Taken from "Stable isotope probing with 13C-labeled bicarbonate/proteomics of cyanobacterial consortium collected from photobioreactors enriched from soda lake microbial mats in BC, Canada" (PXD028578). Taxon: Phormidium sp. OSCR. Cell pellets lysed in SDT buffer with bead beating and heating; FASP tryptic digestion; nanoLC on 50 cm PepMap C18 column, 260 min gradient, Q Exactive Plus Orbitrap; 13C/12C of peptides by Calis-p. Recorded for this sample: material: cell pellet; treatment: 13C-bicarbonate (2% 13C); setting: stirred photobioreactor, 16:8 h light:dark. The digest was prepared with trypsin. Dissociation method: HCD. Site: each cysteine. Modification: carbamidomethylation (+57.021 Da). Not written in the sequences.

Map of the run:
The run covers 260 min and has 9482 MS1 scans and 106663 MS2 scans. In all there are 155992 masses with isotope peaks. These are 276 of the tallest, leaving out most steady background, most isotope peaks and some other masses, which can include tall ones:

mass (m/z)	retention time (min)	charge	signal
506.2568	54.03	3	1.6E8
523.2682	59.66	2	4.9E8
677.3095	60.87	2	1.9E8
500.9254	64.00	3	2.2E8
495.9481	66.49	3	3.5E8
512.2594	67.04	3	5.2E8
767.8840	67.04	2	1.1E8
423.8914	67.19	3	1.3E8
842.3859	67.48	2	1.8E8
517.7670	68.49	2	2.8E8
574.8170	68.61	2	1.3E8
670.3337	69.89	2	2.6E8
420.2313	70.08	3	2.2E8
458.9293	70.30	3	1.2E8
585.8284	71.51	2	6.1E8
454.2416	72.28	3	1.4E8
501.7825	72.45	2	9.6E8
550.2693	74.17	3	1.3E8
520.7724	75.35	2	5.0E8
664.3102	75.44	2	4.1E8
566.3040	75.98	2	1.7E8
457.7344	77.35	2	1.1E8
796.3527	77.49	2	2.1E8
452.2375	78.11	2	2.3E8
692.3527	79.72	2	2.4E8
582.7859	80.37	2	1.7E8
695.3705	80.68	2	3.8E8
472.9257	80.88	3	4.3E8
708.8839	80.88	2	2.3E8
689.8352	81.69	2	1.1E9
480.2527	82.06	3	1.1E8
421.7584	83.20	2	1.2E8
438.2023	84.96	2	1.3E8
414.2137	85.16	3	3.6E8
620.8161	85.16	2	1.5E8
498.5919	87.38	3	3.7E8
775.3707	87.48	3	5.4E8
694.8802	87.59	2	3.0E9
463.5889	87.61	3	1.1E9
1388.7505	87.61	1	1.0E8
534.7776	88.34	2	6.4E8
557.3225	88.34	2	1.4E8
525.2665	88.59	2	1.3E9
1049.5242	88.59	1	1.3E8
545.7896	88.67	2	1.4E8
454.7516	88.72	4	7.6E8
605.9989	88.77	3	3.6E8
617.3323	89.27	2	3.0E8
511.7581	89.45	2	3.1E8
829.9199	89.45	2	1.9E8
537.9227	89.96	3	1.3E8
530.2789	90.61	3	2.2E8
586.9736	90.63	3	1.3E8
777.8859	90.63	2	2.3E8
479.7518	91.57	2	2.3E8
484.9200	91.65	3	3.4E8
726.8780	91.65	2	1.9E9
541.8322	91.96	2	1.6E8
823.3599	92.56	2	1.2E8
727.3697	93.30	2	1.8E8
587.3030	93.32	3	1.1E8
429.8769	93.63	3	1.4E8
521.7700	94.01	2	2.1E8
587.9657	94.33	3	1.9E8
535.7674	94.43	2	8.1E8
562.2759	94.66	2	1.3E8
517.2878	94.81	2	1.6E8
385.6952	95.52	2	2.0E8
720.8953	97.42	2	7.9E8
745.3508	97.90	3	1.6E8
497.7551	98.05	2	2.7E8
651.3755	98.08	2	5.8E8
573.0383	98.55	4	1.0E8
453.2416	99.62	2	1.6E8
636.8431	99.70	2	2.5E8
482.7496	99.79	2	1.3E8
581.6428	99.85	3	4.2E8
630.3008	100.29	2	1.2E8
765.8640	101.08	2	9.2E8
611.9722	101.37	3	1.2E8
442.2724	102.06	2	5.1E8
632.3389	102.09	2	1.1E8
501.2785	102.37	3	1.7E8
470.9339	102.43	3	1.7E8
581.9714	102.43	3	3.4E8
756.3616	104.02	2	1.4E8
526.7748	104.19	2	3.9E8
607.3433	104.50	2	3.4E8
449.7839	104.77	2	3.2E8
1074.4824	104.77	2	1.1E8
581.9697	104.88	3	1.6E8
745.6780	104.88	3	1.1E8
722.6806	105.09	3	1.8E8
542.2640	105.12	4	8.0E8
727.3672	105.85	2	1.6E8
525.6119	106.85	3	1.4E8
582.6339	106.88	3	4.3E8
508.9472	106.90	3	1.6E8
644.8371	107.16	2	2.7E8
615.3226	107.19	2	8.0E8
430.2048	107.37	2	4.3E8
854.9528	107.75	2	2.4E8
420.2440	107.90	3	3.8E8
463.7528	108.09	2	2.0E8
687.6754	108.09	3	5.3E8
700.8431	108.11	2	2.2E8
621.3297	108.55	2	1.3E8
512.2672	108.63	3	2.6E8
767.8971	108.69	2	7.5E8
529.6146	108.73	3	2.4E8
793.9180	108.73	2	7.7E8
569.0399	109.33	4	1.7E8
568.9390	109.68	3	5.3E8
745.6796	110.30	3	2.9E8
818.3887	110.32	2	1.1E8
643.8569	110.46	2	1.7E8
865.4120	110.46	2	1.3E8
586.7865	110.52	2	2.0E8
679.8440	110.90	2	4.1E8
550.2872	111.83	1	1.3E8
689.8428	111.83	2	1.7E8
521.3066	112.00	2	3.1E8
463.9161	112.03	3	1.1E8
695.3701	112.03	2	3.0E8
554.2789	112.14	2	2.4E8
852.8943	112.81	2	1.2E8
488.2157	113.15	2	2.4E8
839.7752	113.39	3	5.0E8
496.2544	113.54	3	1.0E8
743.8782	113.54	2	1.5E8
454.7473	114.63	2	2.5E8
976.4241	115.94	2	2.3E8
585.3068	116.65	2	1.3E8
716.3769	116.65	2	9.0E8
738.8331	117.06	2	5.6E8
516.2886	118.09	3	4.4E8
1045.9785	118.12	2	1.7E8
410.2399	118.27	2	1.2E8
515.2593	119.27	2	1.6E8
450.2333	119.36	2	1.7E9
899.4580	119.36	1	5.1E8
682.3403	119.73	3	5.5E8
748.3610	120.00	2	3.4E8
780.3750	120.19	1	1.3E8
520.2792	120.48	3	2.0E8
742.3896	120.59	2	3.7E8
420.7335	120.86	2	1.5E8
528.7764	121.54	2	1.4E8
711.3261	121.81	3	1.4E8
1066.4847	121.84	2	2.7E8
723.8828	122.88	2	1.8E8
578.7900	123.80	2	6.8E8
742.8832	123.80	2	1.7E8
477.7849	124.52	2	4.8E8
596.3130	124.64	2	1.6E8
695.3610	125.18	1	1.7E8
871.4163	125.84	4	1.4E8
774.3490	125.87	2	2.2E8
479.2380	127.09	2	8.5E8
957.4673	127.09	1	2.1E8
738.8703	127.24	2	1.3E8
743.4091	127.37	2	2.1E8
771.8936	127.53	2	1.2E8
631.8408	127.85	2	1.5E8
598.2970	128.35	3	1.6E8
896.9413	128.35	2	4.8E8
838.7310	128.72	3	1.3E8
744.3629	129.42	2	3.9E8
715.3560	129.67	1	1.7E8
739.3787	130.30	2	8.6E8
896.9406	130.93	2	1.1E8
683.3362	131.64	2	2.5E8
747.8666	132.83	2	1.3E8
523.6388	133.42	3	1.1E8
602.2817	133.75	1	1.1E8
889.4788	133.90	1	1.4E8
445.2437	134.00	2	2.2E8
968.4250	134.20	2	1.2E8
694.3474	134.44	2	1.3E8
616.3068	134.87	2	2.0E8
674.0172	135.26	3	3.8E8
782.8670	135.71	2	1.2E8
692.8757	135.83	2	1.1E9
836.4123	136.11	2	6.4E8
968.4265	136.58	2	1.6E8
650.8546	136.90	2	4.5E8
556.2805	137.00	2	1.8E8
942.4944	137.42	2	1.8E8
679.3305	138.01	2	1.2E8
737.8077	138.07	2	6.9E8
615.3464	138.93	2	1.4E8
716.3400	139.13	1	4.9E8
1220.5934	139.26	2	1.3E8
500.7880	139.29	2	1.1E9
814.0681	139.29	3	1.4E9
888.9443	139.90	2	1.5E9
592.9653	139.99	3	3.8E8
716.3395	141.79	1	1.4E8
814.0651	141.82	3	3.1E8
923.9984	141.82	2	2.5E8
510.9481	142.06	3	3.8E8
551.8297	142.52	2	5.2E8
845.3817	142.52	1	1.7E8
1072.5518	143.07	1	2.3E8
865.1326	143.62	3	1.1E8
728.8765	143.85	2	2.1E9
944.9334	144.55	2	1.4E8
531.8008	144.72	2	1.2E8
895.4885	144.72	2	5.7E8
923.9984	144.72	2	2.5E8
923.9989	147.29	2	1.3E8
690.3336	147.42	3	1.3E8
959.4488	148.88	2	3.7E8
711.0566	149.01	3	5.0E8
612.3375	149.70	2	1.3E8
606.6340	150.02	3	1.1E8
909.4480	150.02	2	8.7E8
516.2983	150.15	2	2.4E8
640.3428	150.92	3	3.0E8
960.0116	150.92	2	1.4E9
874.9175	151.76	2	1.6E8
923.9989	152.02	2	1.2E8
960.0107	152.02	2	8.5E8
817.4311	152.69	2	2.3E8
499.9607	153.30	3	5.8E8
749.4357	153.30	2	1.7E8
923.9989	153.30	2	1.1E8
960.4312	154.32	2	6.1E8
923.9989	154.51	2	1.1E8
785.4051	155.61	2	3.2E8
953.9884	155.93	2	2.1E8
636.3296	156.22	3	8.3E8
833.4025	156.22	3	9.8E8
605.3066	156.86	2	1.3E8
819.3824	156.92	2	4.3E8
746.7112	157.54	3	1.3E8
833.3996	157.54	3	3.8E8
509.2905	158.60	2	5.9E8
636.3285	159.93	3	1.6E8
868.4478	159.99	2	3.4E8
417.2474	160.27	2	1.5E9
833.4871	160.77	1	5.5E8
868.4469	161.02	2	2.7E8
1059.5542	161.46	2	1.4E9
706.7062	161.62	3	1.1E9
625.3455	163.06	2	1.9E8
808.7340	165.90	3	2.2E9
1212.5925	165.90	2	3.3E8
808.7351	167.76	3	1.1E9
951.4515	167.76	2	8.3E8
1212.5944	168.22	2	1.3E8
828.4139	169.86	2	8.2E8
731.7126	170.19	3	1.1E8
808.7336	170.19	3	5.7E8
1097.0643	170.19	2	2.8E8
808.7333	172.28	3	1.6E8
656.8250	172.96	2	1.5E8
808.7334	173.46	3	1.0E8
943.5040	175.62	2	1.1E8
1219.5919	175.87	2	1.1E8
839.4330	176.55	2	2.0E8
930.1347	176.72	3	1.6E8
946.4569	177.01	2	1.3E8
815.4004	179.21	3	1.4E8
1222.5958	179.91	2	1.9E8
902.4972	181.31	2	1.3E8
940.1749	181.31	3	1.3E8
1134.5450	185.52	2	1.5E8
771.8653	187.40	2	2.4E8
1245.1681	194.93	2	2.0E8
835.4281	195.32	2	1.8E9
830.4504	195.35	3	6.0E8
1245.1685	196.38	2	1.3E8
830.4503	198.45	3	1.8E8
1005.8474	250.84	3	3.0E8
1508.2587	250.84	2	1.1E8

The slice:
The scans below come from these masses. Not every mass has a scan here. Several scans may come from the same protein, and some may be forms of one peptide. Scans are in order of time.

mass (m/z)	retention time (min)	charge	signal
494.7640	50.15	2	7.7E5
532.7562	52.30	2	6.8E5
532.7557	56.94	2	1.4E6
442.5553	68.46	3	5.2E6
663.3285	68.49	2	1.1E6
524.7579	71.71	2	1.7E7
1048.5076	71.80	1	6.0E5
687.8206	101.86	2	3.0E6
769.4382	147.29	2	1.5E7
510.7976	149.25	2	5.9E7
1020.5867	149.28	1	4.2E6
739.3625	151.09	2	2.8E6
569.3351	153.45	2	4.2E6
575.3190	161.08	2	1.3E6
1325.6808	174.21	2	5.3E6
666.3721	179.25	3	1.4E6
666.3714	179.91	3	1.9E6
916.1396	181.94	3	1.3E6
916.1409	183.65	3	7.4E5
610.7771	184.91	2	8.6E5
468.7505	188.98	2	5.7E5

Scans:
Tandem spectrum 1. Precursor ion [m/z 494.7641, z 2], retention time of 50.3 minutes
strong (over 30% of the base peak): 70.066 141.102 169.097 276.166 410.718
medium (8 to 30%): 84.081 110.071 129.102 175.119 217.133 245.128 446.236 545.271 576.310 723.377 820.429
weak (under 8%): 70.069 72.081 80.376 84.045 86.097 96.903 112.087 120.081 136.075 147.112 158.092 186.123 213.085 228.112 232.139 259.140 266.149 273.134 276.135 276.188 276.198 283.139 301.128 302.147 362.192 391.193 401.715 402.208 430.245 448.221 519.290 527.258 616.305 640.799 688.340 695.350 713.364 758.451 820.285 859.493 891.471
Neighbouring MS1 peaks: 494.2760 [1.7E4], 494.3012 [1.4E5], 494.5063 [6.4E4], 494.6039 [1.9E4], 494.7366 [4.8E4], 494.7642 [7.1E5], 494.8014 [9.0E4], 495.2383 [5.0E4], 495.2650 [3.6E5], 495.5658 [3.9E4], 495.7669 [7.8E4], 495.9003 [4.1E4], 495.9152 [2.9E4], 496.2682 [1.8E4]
Explained peaks:
70.066  imm. P
84.081  imm. K-NH3
112.087  imm. R-NH3
120.081  imm. F
141.102  a2
158.092  y1-NH3
169.097  b2
175.119  y1
186.123  int. GK
217.133  int. PF-CO
245.128  int. PF
259.140  y2-NH3
266.149  b3
276.166  y2
302.147  int. PFG
362.192  y6 2+
391.193  y3
401.715  y7-H2O 2+
402.208  y7-NH3 2+
410.718  y7 2+
430.245  int. PFGK
446.236  y8 2+
448.221  int. FGKD
519.290  y4
545.271  int. PFGKD
576.310  y5
695.350  b7-H2O
713.364  b7
723.377  y6
820.429  y7
891.471  y8
Match: PAPFGKDTR 99%

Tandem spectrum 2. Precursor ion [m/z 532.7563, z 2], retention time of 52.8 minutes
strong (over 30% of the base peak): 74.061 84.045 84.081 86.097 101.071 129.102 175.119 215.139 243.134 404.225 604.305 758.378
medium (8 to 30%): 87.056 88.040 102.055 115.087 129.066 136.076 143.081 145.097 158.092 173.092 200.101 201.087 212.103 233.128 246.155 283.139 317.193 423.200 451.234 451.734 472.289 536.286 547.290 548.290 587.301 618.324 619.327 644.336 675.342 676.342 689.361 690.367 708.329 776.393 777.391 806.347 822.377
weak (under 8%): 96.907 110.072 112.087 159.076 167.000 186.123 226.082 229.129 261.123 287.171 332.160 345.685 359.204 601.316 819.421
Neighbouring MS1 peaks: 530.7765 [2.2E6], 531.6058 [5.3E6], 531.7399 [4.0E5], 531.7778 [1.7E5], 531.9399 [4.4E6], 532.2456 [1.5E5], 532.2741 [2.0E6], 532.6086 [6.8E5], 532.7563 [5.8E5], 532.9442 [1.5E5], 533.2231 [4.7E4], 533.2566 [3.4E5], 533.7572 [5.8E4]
Explained peaks:
74.061  imm. T
84.045  imm. E-H2O
86.097  imm. L/I
87.056  imm. N
88.040  imm. D
102.055  imm. E
112.087  imm. R-NH3
158.092  y1-NH3
175.119  y1
215.139  a2
243.134  b2
359.204  y3-CH4SO
423.200  y3
472.289  y4-CH4SO
536.286  y4
644.336  y6-CH4SO
708.329  y6
758.378  y7-CH4SO
822.377  y7
Match: LENGDITM(ox)R 99%
Apparently also in the isolation window: KGTPYAAQTAAESAAR [z=3] - b2 186.123, y2 246.155, b3 287.171, y3 317.193, y4 404.225, b5 547.290, y6 604.305, b6 618.324, y7 675.342, b7 689.361, y8 776.393

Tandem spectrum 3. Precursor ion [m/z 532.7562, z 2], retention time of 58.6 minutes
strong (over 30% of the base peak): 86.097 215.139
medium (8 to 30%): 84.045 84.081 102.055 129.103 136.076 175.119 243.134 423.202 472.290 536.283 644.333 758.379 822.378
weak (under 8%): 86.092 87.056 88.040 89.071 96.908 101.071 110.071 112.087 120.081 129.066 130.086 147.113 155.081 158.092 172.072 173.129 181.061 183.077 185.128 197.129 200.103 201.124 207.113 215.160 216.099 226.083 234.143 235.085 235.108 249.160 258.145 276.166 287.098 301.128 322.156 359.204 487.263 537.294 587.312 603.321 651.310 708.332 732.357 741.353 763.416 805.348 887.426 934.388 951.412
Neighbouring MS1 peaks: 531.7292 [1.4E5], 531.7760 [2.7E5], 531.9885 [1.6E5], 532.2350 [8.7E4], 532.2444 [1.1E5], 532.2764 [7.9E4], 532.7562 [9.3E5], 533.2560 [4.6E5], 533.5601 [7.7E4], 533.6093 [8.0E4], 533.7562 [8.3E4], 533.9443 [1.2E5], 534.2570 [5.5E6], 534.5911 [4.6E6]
Same precursor as scan 2, but 6 min later. Recurring here: scan 2's b2, y1, y3, y4, y6 and y7.
Explained peaks:
84.045  imm. E-H2O
86.097  imm. L/I
87.056  imm. N
88.040  imm. D
102.055  imm. E
112.087  imm. R-NH3
158.092  y1-NH3
172.072  int. NG
175.119  y1
215.139  a2
243.134  b2
287.098  int. NGD
322.156  y2
359.204  y3-CH4SO
423.202  y3
472.290  y4-CH4SO
536.283  y4
587.312  y5-CH4SO
644.333  y6-CH4SO
651.310  y5
708.332  y6
758.379  y7-CH4SO
805.348  y7-NH3
822.378  y7
887.426  y8-CH4SO
934.388  y8-NH3
951.412  y8
Match: LENGDITM(ox)R 99%

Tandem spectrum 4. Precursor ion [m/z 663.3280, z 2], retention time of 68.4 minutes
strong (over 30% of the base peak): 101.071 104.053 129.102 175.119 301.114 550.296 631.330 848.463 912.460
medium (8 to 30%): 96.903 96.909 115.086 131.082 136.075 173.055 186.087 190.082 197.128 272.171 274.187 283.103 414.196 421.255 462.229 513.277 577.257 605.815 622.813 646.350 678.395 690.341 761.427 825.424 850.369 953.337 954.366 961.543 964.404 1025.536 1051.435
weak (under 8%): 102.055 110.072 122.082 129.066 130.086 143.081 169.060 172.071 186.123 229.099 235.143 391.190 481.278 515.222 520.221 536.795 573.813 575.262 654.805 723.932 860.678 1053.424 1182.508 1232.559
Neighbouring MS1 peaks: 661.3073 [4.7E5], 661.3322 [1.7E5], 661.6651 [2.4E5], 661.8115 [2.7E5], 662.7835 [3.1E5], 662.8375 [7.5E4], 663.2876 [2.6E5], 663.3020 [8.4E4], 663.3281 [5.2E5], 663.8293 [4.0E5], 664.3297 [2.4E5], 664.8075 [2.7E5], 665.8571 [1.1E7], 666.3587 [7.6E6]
Explained peaks:
102.055  imm. E
104.053  imm. M
172.071  b2
175.119  y1
274.187  y2
283.103  b3-H2O
301.114  b3
414.196  b4
421.255  y3
481.278  y8-CH4SO 2+
513.277  y8 2+
550.296  y4
631.330  precursor-CH4SO 2+
654.805  precursor-NH3 2+
678.395  y5
761.427  y6-CH4SO
825.424  y6
848.463  y7-CH4SO
912.460  y7
961.543  y8-CH4SO
1025.536  y8
Match: NGEISM(ox)KEFVR 99%

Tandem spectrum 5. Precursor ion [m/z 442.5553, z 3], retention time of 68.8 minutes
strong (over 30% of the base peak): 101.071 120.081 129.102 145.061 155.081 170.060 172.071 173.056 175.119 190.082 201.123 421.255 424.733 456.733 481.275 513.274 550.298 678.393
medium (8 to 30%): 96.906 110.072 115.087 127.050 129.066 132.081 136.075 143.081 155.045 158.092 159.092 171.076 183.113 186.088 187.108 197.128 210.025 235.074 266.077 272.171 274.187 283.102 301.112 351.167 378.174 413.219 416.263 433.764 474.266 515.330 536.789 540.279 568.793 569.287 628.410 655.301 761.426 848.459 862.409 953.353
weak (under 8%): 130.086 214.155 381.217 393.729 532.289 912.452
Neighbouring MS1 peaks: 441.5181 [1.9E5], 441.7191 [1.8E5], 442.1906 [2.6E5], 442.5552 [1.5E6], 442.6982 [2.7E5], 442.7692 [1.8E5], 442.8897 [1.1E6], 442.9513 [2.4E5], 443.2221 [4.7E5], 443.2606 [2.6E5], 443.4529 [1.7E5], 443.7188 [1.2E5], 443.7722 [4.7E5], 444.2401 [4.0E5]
Same neutral mass as scan 4, at another charge and at about the same time. Shared peaks include scan 4's b3, y1, y2, y3, y4, y5, y7 and y8 2+.
Explained peaks:
120.081  imm. F
155.045  b2-NH3
158.092  y1-NH3
172.071  b2
175.119  y1
274.187  y2
283.102  b3-H2O
301.112  b3
381.217  y6-CH4SO 2+
413.219  y6 2+
421.255  y3
424.733  y7-CH4SO 2+
456.733  y7 2+
481.275  y8-CH4SO 2+
513.274  y8 2+
532.289  y4-H2O
550.298  y4
568.793  y9-H2O 2+
569.287  y9-NH3 2+
678.393  y5
761.426  y6-CH4SO
848.459  y7-CH4SO
912.452  y7
Match: NGEISM(ox)KEFVR 99%

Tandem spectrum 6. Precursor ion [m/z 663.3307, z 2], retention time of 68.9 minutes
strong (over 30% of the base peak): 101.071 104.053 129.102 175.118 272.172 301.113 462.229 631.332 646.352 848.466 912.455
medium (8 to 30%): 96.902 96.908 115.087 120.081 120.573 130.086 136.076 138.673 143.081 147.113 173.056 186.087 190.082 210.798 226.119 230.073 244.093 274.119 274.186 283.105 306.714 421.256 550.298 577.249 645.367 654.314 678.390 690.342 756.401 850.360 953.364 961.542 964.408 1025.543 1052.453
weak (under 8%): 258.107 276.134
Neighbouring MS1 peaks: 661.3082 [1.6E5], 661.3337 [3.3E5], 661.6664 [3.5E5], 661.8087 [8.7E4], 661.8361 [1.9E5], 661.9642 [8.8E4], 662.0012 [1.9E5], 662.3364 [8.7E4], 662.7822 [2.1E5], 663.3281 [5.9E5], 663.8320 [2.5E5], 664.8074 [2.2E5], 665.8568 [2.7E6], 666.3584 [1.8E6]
Same neutral mass as scan 5, in a different charge state and at about the same time. The peaks in common include that scan's b3, y1, y2, y3, y4, y5 and y7.
Explained peaks:
104.053  imm. M
120.081  imm. F
175.118  y1
274.186  y2
283.105  b3-H2O
301.113  b3
421.256  y3
550.298  y4
631.332  precursor-CH4SO 2+
654.314  precursor-H2O 2+
678.390  y5
912.455  y7
961.542  y8-CH4SO
1025.543  y8
Match: NGEISM(ox)KEFVR 99%

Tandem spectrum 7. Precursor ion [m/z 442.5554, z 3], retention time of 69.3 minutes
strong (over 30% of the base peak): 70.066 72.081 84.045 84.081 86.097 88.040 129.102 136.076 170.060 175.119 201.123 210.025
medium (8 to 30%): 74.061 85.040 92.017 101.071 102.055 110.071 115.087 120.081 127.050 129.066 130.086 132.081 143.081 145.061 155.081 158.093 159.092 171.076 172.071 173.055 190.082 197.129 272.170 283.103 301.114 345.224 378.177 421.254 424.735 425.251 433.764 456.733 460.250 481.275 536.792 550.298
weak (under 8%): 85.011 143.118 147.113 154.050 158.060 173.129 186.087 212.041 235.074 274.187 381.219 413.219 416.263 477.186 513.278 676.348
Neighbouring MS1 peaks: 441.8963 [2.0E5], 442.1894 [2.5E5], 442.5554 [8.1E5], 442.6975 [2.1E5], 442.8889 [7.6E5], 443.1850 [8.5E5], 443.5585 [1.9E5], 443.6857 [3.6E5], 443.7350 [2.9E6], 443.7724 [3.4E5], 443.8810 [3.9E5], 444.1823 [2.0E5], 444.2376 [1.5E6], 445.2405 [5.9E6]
The same precursor as scan 5. Shared peaks include scan 5's b3, y1, y2, y3, y4, y6 2+, y7 2+ and y8 2+.
Explained peaks:
72.081  imm. V
84.045  imm. E-H2O
84.081  imm. K-NH3
86.097  imm. L/I
102.055  imm. E
120.081  imm. F
158.093  y1-NH3
172.071  b2
175.119  y1
274.187  y2
283.103  b3-H2O
301.114  b3
381.219  y6-CH4SO 2+
413.219  y6 2+
421.254  y3
424.735  y7-CH4SO 2+
456.733  y7 2+
481.275  y8-CH4SO 2+
513.278  y8 2+
550.298  y4
Match: NGEISM(ox)KEFVR 99%

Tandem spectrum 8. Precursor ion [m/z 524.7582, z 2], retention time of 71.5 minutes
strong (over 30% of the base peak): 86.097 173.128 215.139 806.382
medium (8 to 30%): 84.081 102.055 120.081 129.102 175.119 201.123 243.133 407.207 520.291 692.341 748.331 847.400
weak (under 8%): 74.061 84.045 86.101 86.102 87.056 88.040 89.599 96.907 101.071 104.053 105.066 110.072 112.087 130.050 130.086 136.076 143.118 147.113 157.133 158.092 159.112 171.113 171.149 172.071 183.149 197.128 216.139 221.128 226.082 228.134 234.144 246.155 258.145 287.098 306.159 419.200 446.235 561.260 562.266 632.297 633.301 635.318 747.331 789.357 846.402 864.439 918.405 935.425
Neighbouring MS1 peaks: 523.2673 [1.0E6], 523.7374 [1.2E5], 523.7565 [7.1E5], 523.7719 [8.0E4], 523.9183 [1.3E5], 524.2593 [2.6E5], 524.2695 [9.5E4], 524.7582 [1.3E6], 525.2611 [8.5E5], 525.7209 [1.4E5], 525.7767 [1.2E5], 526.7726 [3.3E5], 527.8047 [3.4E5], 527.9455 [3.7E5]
Against scan 3, this peptide measures about 16.00 Da lighter. The peaks in common include that scan's b2 and y1. Shifted by that mass: scan 3's y2 to 306.159, y3 to 407.207, y4 to 520.291, y5 to 635.318, y6 to 692.341.
Explained peaks:
74.061  imm. T
84.045  imm. E-H2O
86.097  imm. L/I
87.056  imm. N
88.040  imm. D
102.055  imm. E
104.053  imm. M
112.087  imm. R-NH3
158.092  y1-NH3
172.071  int. NG
175.119  y1
215.139  a2
243.133  b2
287.098  int. NGD
306.159  y2
407.207  y3
520.291  y4
635.318  y5
692.341  y6
789.357  y7-NH3
806.382  y7
918.405  y8-NH3
935.425  y8
Match: LENGDITMR 99%

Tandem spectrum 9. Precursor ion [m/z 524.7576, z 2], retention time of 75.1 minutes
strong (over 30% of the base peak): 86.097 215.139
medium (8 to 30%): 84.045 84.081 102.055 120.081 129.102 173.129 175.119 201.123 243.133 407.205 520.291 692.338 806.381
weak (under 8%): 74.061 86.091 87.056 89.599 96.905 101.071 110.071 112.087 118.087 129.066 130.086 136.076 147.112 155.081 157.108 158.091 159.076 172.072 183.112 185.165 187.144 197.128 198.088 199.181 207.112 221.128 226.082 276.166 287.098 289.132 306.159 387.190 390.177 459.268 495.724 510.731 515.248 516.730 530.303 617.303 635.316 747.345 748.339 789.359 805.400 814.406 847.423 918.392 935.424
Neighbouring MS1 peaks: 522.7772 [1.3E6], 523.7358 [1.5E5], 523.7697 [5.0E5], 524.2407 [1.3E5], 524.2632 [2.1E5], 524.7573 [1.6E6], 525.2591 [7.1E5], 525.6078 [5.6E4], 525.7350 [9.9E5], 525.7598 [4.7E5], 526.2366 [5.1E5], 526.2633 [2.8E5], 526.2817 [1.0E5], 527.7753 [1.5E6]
Same precursor as scan 8, but 4 min later. Recurring here: that scan's y1, y2, y3, y4, y5, y6, y7 and y8.
Explained peaks:
74.061  imm. T
84.045  imm. E-H2O
86.097  imm. L/I
87.056  imm. N
102.055  imm. E
112.087  imm. R-NH3
157.108  y1-H2O
158.091  y1-NH3
172.072  int. NG
175.119  y1
215.139  a2
243.133  b2
287.098  int. NGD
289.132  y2-NH3
306.159  y2
390.177  y3-NH3
407.205  y3
520.291  y4
617.303  y5-H2O
635.316  y5
692.338  y6
789.359  y7-NH3
806.381  y7
918.392  y8-NH3
935.424  y8
Match: LENGDITMR 99%

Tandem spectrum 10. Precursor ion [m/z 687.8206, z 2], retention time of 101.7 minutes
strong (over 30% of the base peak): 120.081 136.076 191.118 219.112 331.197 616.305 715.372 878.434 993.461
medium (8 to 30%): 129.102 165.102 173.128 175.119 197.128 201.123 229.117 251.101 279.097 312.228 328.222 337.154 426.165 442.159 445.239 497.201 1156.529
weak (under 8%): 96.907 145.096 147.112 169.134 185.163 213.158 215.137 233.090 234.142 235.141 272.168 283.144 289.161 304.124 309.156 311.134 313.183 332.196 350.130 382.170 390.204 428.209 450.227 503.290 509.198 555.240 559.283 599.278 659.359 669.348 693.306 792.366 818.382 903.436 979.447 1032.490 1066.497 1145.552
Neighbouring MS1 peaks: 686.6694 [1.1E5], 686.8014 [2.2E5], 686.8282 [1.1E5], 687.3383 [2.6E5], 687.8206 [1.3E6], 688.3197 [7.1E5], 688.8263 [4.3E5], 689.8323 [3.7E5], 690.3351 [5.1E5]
Explained peaks:
120.081  imm. F
129.102  y1-H2O
136.076  imm. Y
147.112  y1
191.118  a2
219.112  b2
234.142  y2
251.101  int. YD-CO
279.097  int. YD
313.183  y3-H2O
331.197  y3
426.165  int. FYD
428.209  y4-NH3
442.159  int. YDY
445.239  y4
497.201  b4
559.283  y5
599.278  y6-NH3
616.305  y6
715.372  y7
878.434  y8
993.461  y9
1156.529  y10
Match: AFYDYVGNNPSK 99%

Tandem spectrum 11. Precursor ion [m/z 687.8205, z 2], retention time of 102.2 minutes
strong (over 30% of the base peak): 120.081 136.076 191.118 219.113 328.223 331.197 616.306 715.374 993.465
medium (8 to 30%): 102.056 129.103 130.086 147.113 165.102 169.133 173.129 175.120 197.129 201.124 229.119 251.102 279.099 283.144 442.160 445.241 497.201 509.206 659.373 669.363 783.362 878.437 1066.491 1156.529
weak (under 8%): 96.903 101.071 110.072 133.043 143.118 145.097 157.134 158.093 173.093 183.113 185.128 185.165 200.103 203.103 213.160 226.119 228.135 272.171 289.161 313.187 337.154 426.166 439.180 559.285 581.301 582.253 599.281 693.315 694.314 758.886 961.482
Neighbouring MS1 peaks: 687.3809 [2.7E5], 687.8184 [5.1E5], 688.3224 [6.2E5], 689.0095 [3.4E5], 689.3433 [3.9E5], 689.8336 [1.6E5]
The same precursor as scan 10. The peaks in common include scan 10's y3, y4, y5, y6, y7, y8, y9 and y10.
Explained peaks:
120.081  imm. F
129.103  y1-H2O
130.086  y1-NH3
136.076  imm. Y
147.113  y1
191.118  a2
219.113  b2
251.102  int. YD-CO
279.099  int. YD
313.187  y3-H2O
331.197  y3
426.166  int. FYD
442.160  int. YDY
445.241  y4
497.201  b4
559.285  y5
599.281  y6-NH3
616.306  y6
715.374  y7
878.437  y8
993.465  y9
1156.529  y10
Match: AFYDYVGNNPSK 99%

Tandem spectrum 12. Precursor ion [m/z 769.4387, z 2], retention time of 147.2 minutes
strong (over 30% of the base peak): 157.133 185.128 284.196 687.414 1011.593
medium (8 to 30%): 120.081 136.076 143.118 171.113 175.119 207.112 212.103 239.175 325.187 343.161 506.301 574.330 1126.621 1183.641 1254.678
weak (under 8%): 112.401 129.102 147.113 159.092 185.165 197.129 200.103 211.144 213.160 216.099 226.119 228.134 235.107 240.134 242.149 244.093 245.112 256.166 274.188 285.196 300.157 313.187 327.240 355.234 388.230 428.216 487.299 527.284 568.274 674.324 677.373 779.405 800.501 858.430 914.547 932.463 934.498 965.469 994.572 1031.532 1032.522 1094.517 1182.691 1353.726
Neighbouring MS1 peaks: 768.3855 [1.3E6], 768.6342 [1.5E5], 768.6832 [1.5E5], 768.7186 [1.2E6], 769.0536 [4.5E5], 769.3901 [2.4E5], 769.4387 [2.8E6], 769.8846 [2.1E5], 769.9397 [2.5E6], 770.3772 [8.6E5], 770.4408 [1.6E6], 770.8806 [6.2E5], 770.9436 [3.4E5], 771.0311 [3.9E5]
Explained peaks:
143.118  int. VA-CO
157.133  a2
171.113  int. VA
175.119  y1
185.128  b2
185.165  int. LV-CO
212.103  int. PN
213.160  int. LV
228.134  int. NI
244.093  int. AGD
274.188  y2
284.196  b3
313.187  int. VNV
325.187  int. PNI
327.240  a4
343.161  int. VAGD
355.234  b4
388.230  y3
487.299  y4
506.301  y9 2+
527.284  b6
574.330  y5
677.373  y13 2+
687.414  y6
800.501  y7
914.547  y8
994.572  y9-NH3
1011.593  y9
1126.621  y10
1183.641  y11
1254.678  y12
Match: ALVAGDPNIISVNVR 50% or AIVAGDPNIISVNVR 50%
These differ only by I and L, which have the same mass.

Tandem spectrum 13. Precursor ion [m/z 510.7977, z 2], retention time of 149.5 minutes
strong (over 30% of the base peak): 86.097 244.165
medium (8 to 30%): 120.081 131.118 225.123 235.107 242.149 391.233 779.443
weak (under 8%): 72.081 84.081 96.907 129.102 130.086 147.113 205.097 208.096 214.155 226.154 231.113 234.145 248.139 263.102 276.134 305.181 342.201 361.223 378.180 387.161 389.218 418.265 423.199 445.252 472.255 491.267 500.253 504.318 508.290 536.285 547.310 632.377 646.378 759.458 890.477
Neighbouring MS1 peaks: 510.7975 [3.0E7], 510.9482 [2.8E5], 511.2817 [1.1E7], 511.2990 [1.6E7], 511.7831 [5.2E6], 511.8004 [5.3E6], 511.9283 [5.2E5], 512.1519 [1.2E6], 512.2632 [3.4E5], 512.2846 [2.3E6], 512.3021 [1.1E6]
Explained peaks:
84.081  imm. K-NH3
86.097  imm. L/I
120.081  imm. F
129.102  y1-H2O
130.086  y1-NH3
147.113  y1
205.097  int. FG
214.155  a2
225.123  b2-NH3
226.154  y2-H2O
242.149  b2
244.165  y2
248.139  int. QF-CO
276.134  int. QF
361.223  a3
389.218  b3
391.233  y3
500.253  b5-NH3
504.318  y4
632.377  y6
779.443  y7
890.477  y8-NH3
Match: IQFGAIFPK 99%

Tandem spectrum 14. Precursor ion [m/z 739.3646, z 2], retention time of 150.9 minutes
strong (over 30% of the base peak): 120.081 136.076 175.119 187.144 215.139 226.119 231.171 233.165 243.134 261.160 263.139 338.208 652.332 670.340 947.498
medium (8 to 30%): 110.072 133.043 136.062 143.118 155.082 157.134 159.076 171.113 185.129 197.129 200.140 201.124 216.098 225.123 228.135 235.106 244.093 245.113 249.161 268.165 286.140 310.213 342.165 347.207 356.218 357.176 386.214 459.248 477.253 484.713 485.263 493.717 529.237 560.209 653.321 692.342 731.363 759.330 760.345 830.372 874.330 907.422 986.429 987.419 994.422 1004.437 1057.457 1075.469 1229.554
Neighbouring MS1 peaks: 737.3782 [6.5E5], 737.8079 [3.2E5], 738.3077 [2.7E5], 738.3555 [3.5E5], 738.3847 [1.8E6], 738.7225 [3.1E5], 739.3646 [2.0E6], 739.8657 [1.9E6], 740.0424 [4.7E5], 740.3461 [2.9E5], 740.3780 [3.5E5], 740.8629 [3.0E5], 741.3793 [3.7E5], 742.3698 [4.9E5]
Explained peaks:
133.043  imm. C(cam)
215.139  a2
225.123  b2-H2O
231.171  y2
243.134  b2
338.208  b3-H2O
356.218  b3
357.176  int. IEN
485.263  b4
652.332  b6-H2O
653.321  b6-NH3
670.340  b6
830.372  b7
986.429  b9-H2O
1004.437  b9
1057.457  b10-H2O
1075.469  b10
1229.554  b12-H2O
Match: EIIENACSSAATIV 99%

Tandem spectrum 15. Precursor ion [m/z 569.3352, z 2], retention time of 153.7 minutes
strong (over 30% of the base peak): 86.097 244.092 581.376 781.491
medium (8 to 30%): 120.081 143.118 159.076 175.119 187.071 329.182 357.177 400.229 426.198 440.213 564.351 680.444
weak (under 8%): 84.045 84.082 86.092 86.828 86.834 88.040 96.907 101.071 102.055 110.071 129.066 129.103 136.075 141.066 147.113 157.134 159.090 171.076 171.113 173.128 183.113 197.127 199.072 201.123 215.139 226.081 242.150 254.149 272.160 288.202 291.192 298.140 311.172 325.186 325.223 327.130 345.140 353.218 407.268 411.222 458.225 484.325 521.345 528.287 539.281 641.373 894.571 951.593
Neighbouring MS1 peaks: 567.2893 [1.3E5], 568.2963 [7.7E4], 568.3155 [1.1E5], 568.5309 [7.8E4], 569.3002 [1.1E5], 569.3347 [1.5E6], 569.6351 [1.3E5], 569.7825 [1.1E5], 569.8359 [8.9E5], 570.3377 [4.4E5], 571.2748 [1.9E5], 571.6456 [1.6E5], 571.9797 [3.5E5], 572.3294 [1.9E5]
Explained peaks:
86.097  imm. L/I
88.040  a1
101.071  int. AG-CO
129.066  int. AG
143.118  int. GI-CO
159.076  a2
171.113  int. GI
173.128  int. TV-CO
175.119  y1
183.113  int. TV-H2O
187.071  b2
197.127  int. VP
201.123  int. TV
215.139  int. IT
226.081  b3-H2O
242.150  int. AGI
244.092  b3
254.149  int. GIT-H2O
272.160  int. GIT
288.202  y2
291.192  y5 2+
329.182  a4
357.177  b4
407.268  int. PPVL
440.213  b5-H2O
458.225  b5
484.325  y4
539.281  b6-H2O
564.351  y5-NH3
581.376  y5
680.444  y6
781.491  y7
894.571  y8
951.593  y9
Match: DAGITVPPVLR 99%

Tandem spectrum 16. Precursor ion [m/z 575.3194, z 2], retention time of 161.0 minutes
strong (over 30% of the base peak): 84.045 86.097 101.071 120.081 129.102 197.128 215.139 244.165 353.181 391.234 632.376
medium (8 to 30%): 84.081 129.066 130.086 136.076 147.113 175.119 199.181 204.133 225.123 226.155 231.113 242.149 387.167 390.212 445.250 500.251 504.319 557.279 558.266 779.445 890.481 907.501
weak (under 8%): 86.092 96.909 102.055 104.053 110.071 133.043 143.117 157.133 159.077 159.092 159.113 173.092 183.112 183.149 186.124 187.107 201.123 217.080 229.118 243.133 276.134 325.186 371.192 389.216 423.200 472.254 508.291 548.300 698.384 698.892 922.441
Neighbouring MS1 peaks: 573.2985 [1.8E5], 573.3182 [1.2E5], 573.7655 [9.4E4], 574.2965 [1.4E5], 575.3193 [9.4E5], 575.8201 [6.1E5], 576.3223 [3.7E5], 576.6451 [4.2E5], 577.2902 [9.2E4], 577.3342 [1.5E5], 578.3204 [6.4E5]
Compared with scan 13, the neutral mass is about 129.04 Da heavier. Recurring here: scan 13's y1, y2, y3, y4, y6 and y7. Moved by the same mass: scan 13's b2 to 371.192 (b3 here).
Explained peaks:
84.045  imm. E-H2O
84.081  imm. K-NH3
86.097  imm. L/I
101.071  imm. Q
102.055  a1
120.081  imm. F
129.066  int. GA
129.102  y1-H2O
130.086  y1-NH3
147.113  y1
215.139  a2
225.123  b2-H2O
226.155  y2-H2O
242.149  int. IQ
243.133  b2
244.165  y2
276.134  int. QF
353.181  b3-H2O
371.192  b3
389.216  int. IQF
391.234  y3
500.251  b4-H2O
504.319  y4
632.376  y6
779.445  y7
890.481  y8-NH3
907.501  y8
Match: EIQFGAIFPK 99%

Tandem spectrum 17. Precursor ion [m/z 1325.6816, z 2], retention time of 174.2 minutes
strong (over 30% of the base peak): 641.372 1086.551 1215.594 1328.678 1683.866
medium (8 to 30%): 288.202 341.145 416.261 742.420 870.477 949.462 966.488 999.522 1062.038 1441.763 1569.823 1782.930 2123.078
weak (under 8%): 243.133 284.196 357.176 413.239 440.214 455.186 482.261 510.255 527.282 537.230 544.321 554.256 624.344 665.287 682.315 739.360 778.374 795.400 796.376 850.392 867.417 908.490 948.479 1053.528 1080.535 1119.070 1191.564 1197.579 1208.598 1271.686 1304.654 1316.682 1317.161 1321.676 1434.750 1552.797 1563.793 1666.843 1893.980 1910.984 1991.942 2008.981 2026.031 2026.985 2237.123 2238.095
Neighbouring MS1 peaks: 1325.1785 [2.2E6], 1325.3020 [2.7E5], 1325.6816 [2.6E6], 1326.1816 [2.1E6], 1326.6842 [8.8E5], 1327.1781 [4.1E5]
Explained peaks:
284.196  b3
288.202  y2
341.145  int. NPE
357.176  int. EQV
416.261  y3
440.214  int. LDNP
624.344  y5-H2O
739.360  b7
850.392  b8-NH3
867.417  b8
948.479  b9-H2O
949.462  b9-NH3
966.488  b9
1191.564  b11-H2O
1197.579  y10-H2O
1215.594  y10
1304.654  b12-H2O
1317.161  precursor-NH3 2+
1328.678  y11
1441.763  y12
1552.797  y13-NH3
1563.793  b14
1569.823  y13
1666.843  y14-H2O
1991.942  b18-NH3
2008.981  b18
Match: GLLDNPEQVDQLLQSEQTPEQLR 90%

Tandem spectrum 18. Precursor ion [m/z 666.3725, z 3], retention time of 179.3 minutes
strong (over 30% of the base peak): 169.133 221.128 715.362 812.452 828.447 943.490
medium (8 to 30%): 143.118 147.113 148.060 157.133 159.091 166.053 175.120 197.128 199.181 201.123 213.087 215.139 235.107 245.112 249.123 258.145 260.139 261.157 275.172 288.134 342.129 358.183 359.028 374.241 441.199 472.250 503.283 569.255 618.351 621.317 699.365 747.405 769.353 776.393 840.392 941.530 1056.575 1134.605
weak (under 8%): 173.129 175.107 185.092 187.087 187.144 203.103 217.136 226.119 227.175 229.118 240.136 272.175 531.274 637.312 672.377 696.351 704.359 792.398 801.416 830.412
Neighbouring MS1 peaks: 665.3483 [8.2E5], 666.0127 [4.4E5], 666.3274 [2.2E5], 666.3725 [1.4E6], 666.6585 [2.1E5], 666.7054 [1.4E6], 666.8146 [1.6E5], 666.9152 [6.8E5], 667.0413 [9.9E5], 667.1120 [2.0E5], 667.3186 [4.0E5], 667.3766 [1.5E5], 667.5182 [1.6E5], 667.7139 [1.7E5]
Explained peaks:
147.113  y1
258.145  y2-NH3
275.172  y2
342.129  int. PDE
358.183  y6 2+
374.241  y3
441.199  int. PDEV
472.250  b9 2+
503.283  y4
569.255  b6-NH3
699.365  b7
715.362  y6
812.452  b8
828.447  y7
941.530  y8
943.490  b9
1056.575  b10
Match: AAEKADLIMILLPDEVQK 99%

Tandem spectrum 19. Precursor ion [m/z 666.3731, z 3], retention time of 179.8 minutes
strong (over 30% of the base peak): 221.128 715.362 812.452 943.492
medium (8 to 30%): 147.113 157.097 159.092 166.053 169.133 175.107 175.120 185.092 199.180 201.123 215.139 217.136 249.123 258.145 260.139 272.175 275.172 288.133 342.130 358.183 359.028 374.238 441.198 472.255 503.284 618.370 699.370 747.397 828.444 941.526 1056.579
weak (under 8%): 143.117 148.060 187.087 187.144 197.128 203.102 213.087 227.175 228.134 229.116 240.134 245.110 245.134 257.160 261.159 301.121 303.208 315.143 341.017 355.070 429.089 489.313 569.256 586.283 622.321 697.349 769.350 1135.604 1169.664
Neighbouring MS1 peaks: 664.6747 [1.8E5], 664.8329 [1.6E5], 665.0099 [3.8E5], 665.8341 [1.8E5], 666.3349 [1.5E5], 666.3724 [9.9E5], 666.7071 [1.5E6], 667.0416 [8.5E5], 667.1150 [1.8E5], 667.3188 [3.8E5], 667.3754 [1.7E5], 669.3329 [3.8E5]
The same precursor as scan 18. Shared peaks include that scan's y1, y2, y3, y4, y6, y6 2+, y7 and y8.
Explained peaks:
147.113  y1
185.092  int. PD-CO
199.180  int. LI-CO
201.123  int. DL-CO
213.087  int. PD
217.136  int. IM-CO
227.175  int. LI
228.134  int. VQ
229.116  int. DL
245.134  int. IM
257.160  y2-H2O
258.145  y2-NH3
275.172  y2
342.130  int. PDE
358.183  y6 2+
374.238  y3
441.198  int. PDEV
472.255  b9 2+
503.284  y4
569.256  b6-NH3
586.283  b6
697.349  y6-H2O
699.370  b7
715.362  y6
812.452  b8
828.444  y7
941.526  y8
943.492  b9
1056.579  b10
1169.664  b11
Match: AAEKADLIMILLPDEVQK 99%

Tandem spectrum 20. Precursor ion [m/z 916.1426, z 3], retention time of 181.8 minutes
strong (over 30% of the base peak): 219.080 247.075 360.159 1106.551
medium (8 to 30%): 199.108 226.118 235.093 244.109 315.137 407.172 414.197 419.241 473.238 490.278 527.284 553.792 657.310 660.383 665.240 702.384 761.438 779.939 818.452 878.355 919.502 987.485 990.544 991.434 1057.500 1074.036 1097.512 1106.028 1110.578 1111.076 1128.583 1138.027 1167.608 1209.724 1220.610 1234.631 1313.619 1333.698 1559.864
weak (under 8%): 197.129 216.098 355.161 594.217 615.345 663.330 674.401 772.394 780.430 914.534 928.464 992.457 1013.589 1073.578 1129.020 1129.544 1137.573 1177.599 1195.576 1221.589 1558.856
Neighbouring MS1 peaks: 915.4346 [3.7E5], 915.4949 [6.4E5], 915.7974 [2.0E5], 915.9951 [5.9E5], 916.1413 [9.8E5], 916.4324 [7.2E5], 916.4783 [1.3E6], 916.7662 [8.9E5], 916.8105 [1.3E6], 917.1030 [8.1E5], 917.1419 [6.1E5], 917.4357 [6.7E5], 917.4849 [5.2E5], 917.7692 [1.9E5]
Explained peaks:
199.108  b2
414.197  b4
527.284  b5
615.345  y6
702.384  y7
779.939  y15 2+
914.534  y9
1013.589  y10
1110.578  y20 2+
1111.076  y20 2+ isotope
1209.724  y12
1558.856  y15
1559.864  y15 isotope
Match: TPSQIWQEAFPN(deam)HPVVVLSGPNLSK 80%

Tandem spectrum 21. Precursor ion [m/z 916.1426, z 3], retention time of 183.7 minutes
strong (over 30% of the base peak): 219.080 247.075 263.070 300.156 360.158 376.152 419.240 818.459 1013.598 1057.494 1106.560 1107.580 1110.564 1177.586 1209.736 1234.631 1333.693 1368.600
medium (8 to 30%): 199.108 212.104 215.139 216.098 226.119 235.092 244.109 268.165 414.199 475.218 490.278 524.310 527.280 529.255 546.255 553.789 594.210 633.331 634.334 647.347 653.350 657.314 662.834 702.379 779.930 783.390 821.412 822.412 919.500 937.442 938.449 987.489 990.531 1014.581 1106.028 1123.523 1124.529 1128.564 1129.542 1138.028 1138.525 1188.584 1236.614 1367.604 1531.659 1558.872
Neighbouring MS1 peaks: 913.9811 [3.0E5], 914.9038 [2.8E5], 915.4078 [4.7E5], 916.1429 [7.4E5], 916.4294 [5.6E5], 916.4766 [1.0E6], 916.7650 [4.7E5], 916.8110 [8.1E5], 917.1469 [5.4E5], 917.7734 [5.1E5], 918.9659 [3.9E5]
Explained peaks:
199.108  b2
414.199  b4
527.280  b5
702.379  y7
779.930  y15 2+
1013.598  y10
1110.564  y20 2+
1188.584  b10
1209.736  y12
1558.872  y15
Match: TPSQIWQEAFPN(deam)HPVVVLSGPNLSK 60%

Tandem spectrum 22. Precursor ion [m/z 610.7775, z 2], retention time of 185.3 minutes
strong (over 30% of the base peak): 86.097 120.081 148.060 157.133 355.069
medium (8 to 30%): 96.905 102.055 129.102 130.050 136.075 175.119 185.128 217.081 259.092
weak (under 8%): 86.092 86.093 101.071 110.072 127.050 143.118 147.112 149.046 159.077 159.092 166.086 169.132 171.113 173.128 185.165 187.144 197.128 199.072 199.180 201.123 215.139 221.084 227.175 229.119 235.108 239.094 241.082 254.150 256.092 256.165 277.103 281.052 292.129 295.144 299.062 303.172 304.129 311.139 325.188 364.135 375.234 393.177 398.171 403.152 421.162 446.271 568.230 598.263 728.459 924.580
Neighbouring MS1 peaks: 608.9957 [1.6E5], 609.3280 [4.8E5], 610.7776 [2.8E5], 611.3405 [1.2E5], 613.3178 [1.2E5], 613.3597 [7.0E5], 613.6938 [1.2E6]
Explained peaks:
86.097  imm. L/I
102.055  imm. E
120.081  imm. F
130.050  y1-H2O
136.075  imm. Y
148.060  y1
157.133  a2
159.077  int. AS
185.128  b2
199.072  int. SE-H2O
217.081  int. SE
256.165  b3
259.092  y2-H2O
277.103  y2
292.129  int. FGS
295.144  int. FF
311.139  int. YF
325.188  b4-H2O
364.135  y3
398.171  int. SYF
568.230  y5
Match: ALASYFFGSEE 99%

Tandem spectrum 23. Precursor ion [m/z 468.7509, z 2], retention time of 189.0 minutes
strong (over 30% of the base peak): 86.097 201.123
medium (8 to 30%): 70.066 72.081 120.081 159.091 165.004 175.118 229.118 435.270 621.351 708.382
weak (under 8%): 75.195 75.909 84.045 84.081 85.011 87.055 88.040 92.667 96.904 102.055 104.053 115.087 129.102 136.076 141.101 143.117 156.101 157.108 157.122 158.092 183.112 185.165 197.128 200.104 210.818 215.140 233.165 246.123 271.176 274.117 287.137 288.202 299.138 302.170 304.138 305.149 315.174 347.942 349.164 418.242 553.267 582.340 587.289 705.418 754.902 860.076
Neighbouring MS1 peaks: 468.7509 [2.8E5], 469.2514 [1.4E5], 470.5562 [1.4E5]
Explained peaks:
86.097  imm. L/I
88.040  a1
120.081  imm. F
157.108  y1-H2O
158.092  y1-NH3
159.091  imm. W
175.118  y1
201.123  a2
229.118  b2
246.123  int. SW-CO
271.176  y2-NH3
274.117  int. SW
288.202  y2
418.242  y3-NH3
435.270  y3
621.351  y4
708.382  y5
Match: DLSWFLR 95%

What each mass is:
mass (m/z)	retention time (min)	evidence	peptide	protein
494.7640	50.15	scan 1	PAPFGKDTR	Phycobiliprotein ApcE (K9VFL6)
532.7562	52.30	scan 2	LENGDITM(ox)R	Phycobiliprotein ApcE (K9VFL6)
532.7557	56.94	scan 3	LENGDITM(ox)R	Phycobiliprotein ApcE (K9VFL6)
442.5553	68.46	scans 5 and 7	NGEISM(ox)KEFVR	a variant or close relative of Phycobiliprotein ApcE (K9VFL6)
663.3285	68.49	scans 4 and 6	NGEISM(ox)KEFVR	a variant or close relative of Phycobiliprotein ApcE (K9VFL6)
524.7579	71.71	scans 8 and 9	LENGDITMR	Phycobiliprotein ApcE (K9VFL6)
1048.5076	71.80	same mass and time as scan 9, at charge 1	LENGDITMR	Phycobiliprotein ApcE (K9VFL6)
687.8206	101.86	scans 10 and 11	AFYDYVGNNPSK	-
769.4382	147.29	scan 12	ALVAGDPNIISVNVR (I or L uncertain)	Phycobiliprotein ApcE (K9VFL6)
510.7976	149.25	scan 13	IQFGAIFPK	Phycobiliprotein ApcE (K9VFL6)
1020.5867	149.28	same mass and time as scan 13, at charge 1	IQFGAIFPK	Phycobiliprotein ApcE (K9VFL6)
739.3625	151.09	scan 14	EIIENACSSAATIV	Phycobiliprotein ApcE (K9VFL6)
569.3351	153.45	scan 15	DAGITVPPVLR	-
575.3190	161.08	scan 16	EIQFGAIFPK	Phycobiliprotein ApcE (K9VFL6)
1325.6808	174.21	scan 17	GLLDNPEQVDQLLQSEQTPEQLR	-
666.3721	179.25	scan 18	AAEKADLIMILLPDEVQK	-
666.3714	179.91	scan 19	AAEKADLIMILLPDEVQK	-
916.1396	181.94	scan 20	TPSQIWQEAFPN(deam)HPVVVLSGPNLSK (uncertain)	-
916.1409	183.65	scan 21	TPSQIWQEAFPN(deam)HPVVVLSGPNLSK (uncertain)	-
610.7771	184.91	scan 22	ALASYFFGSEE	-
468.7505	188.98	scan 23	DLSWFLR	Phycobiliprotein ApcE (K9VFL6)

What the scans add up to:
- Scans 1, 2, 3, 4, 5, 6, 7, 8, 9, 12, 13, 14, 16 and 23: 8 peptides of Phycobiliprotein ApcE (Osc7112_1820, K9VFL6, Phormidium nigroviride) or of its close relatives.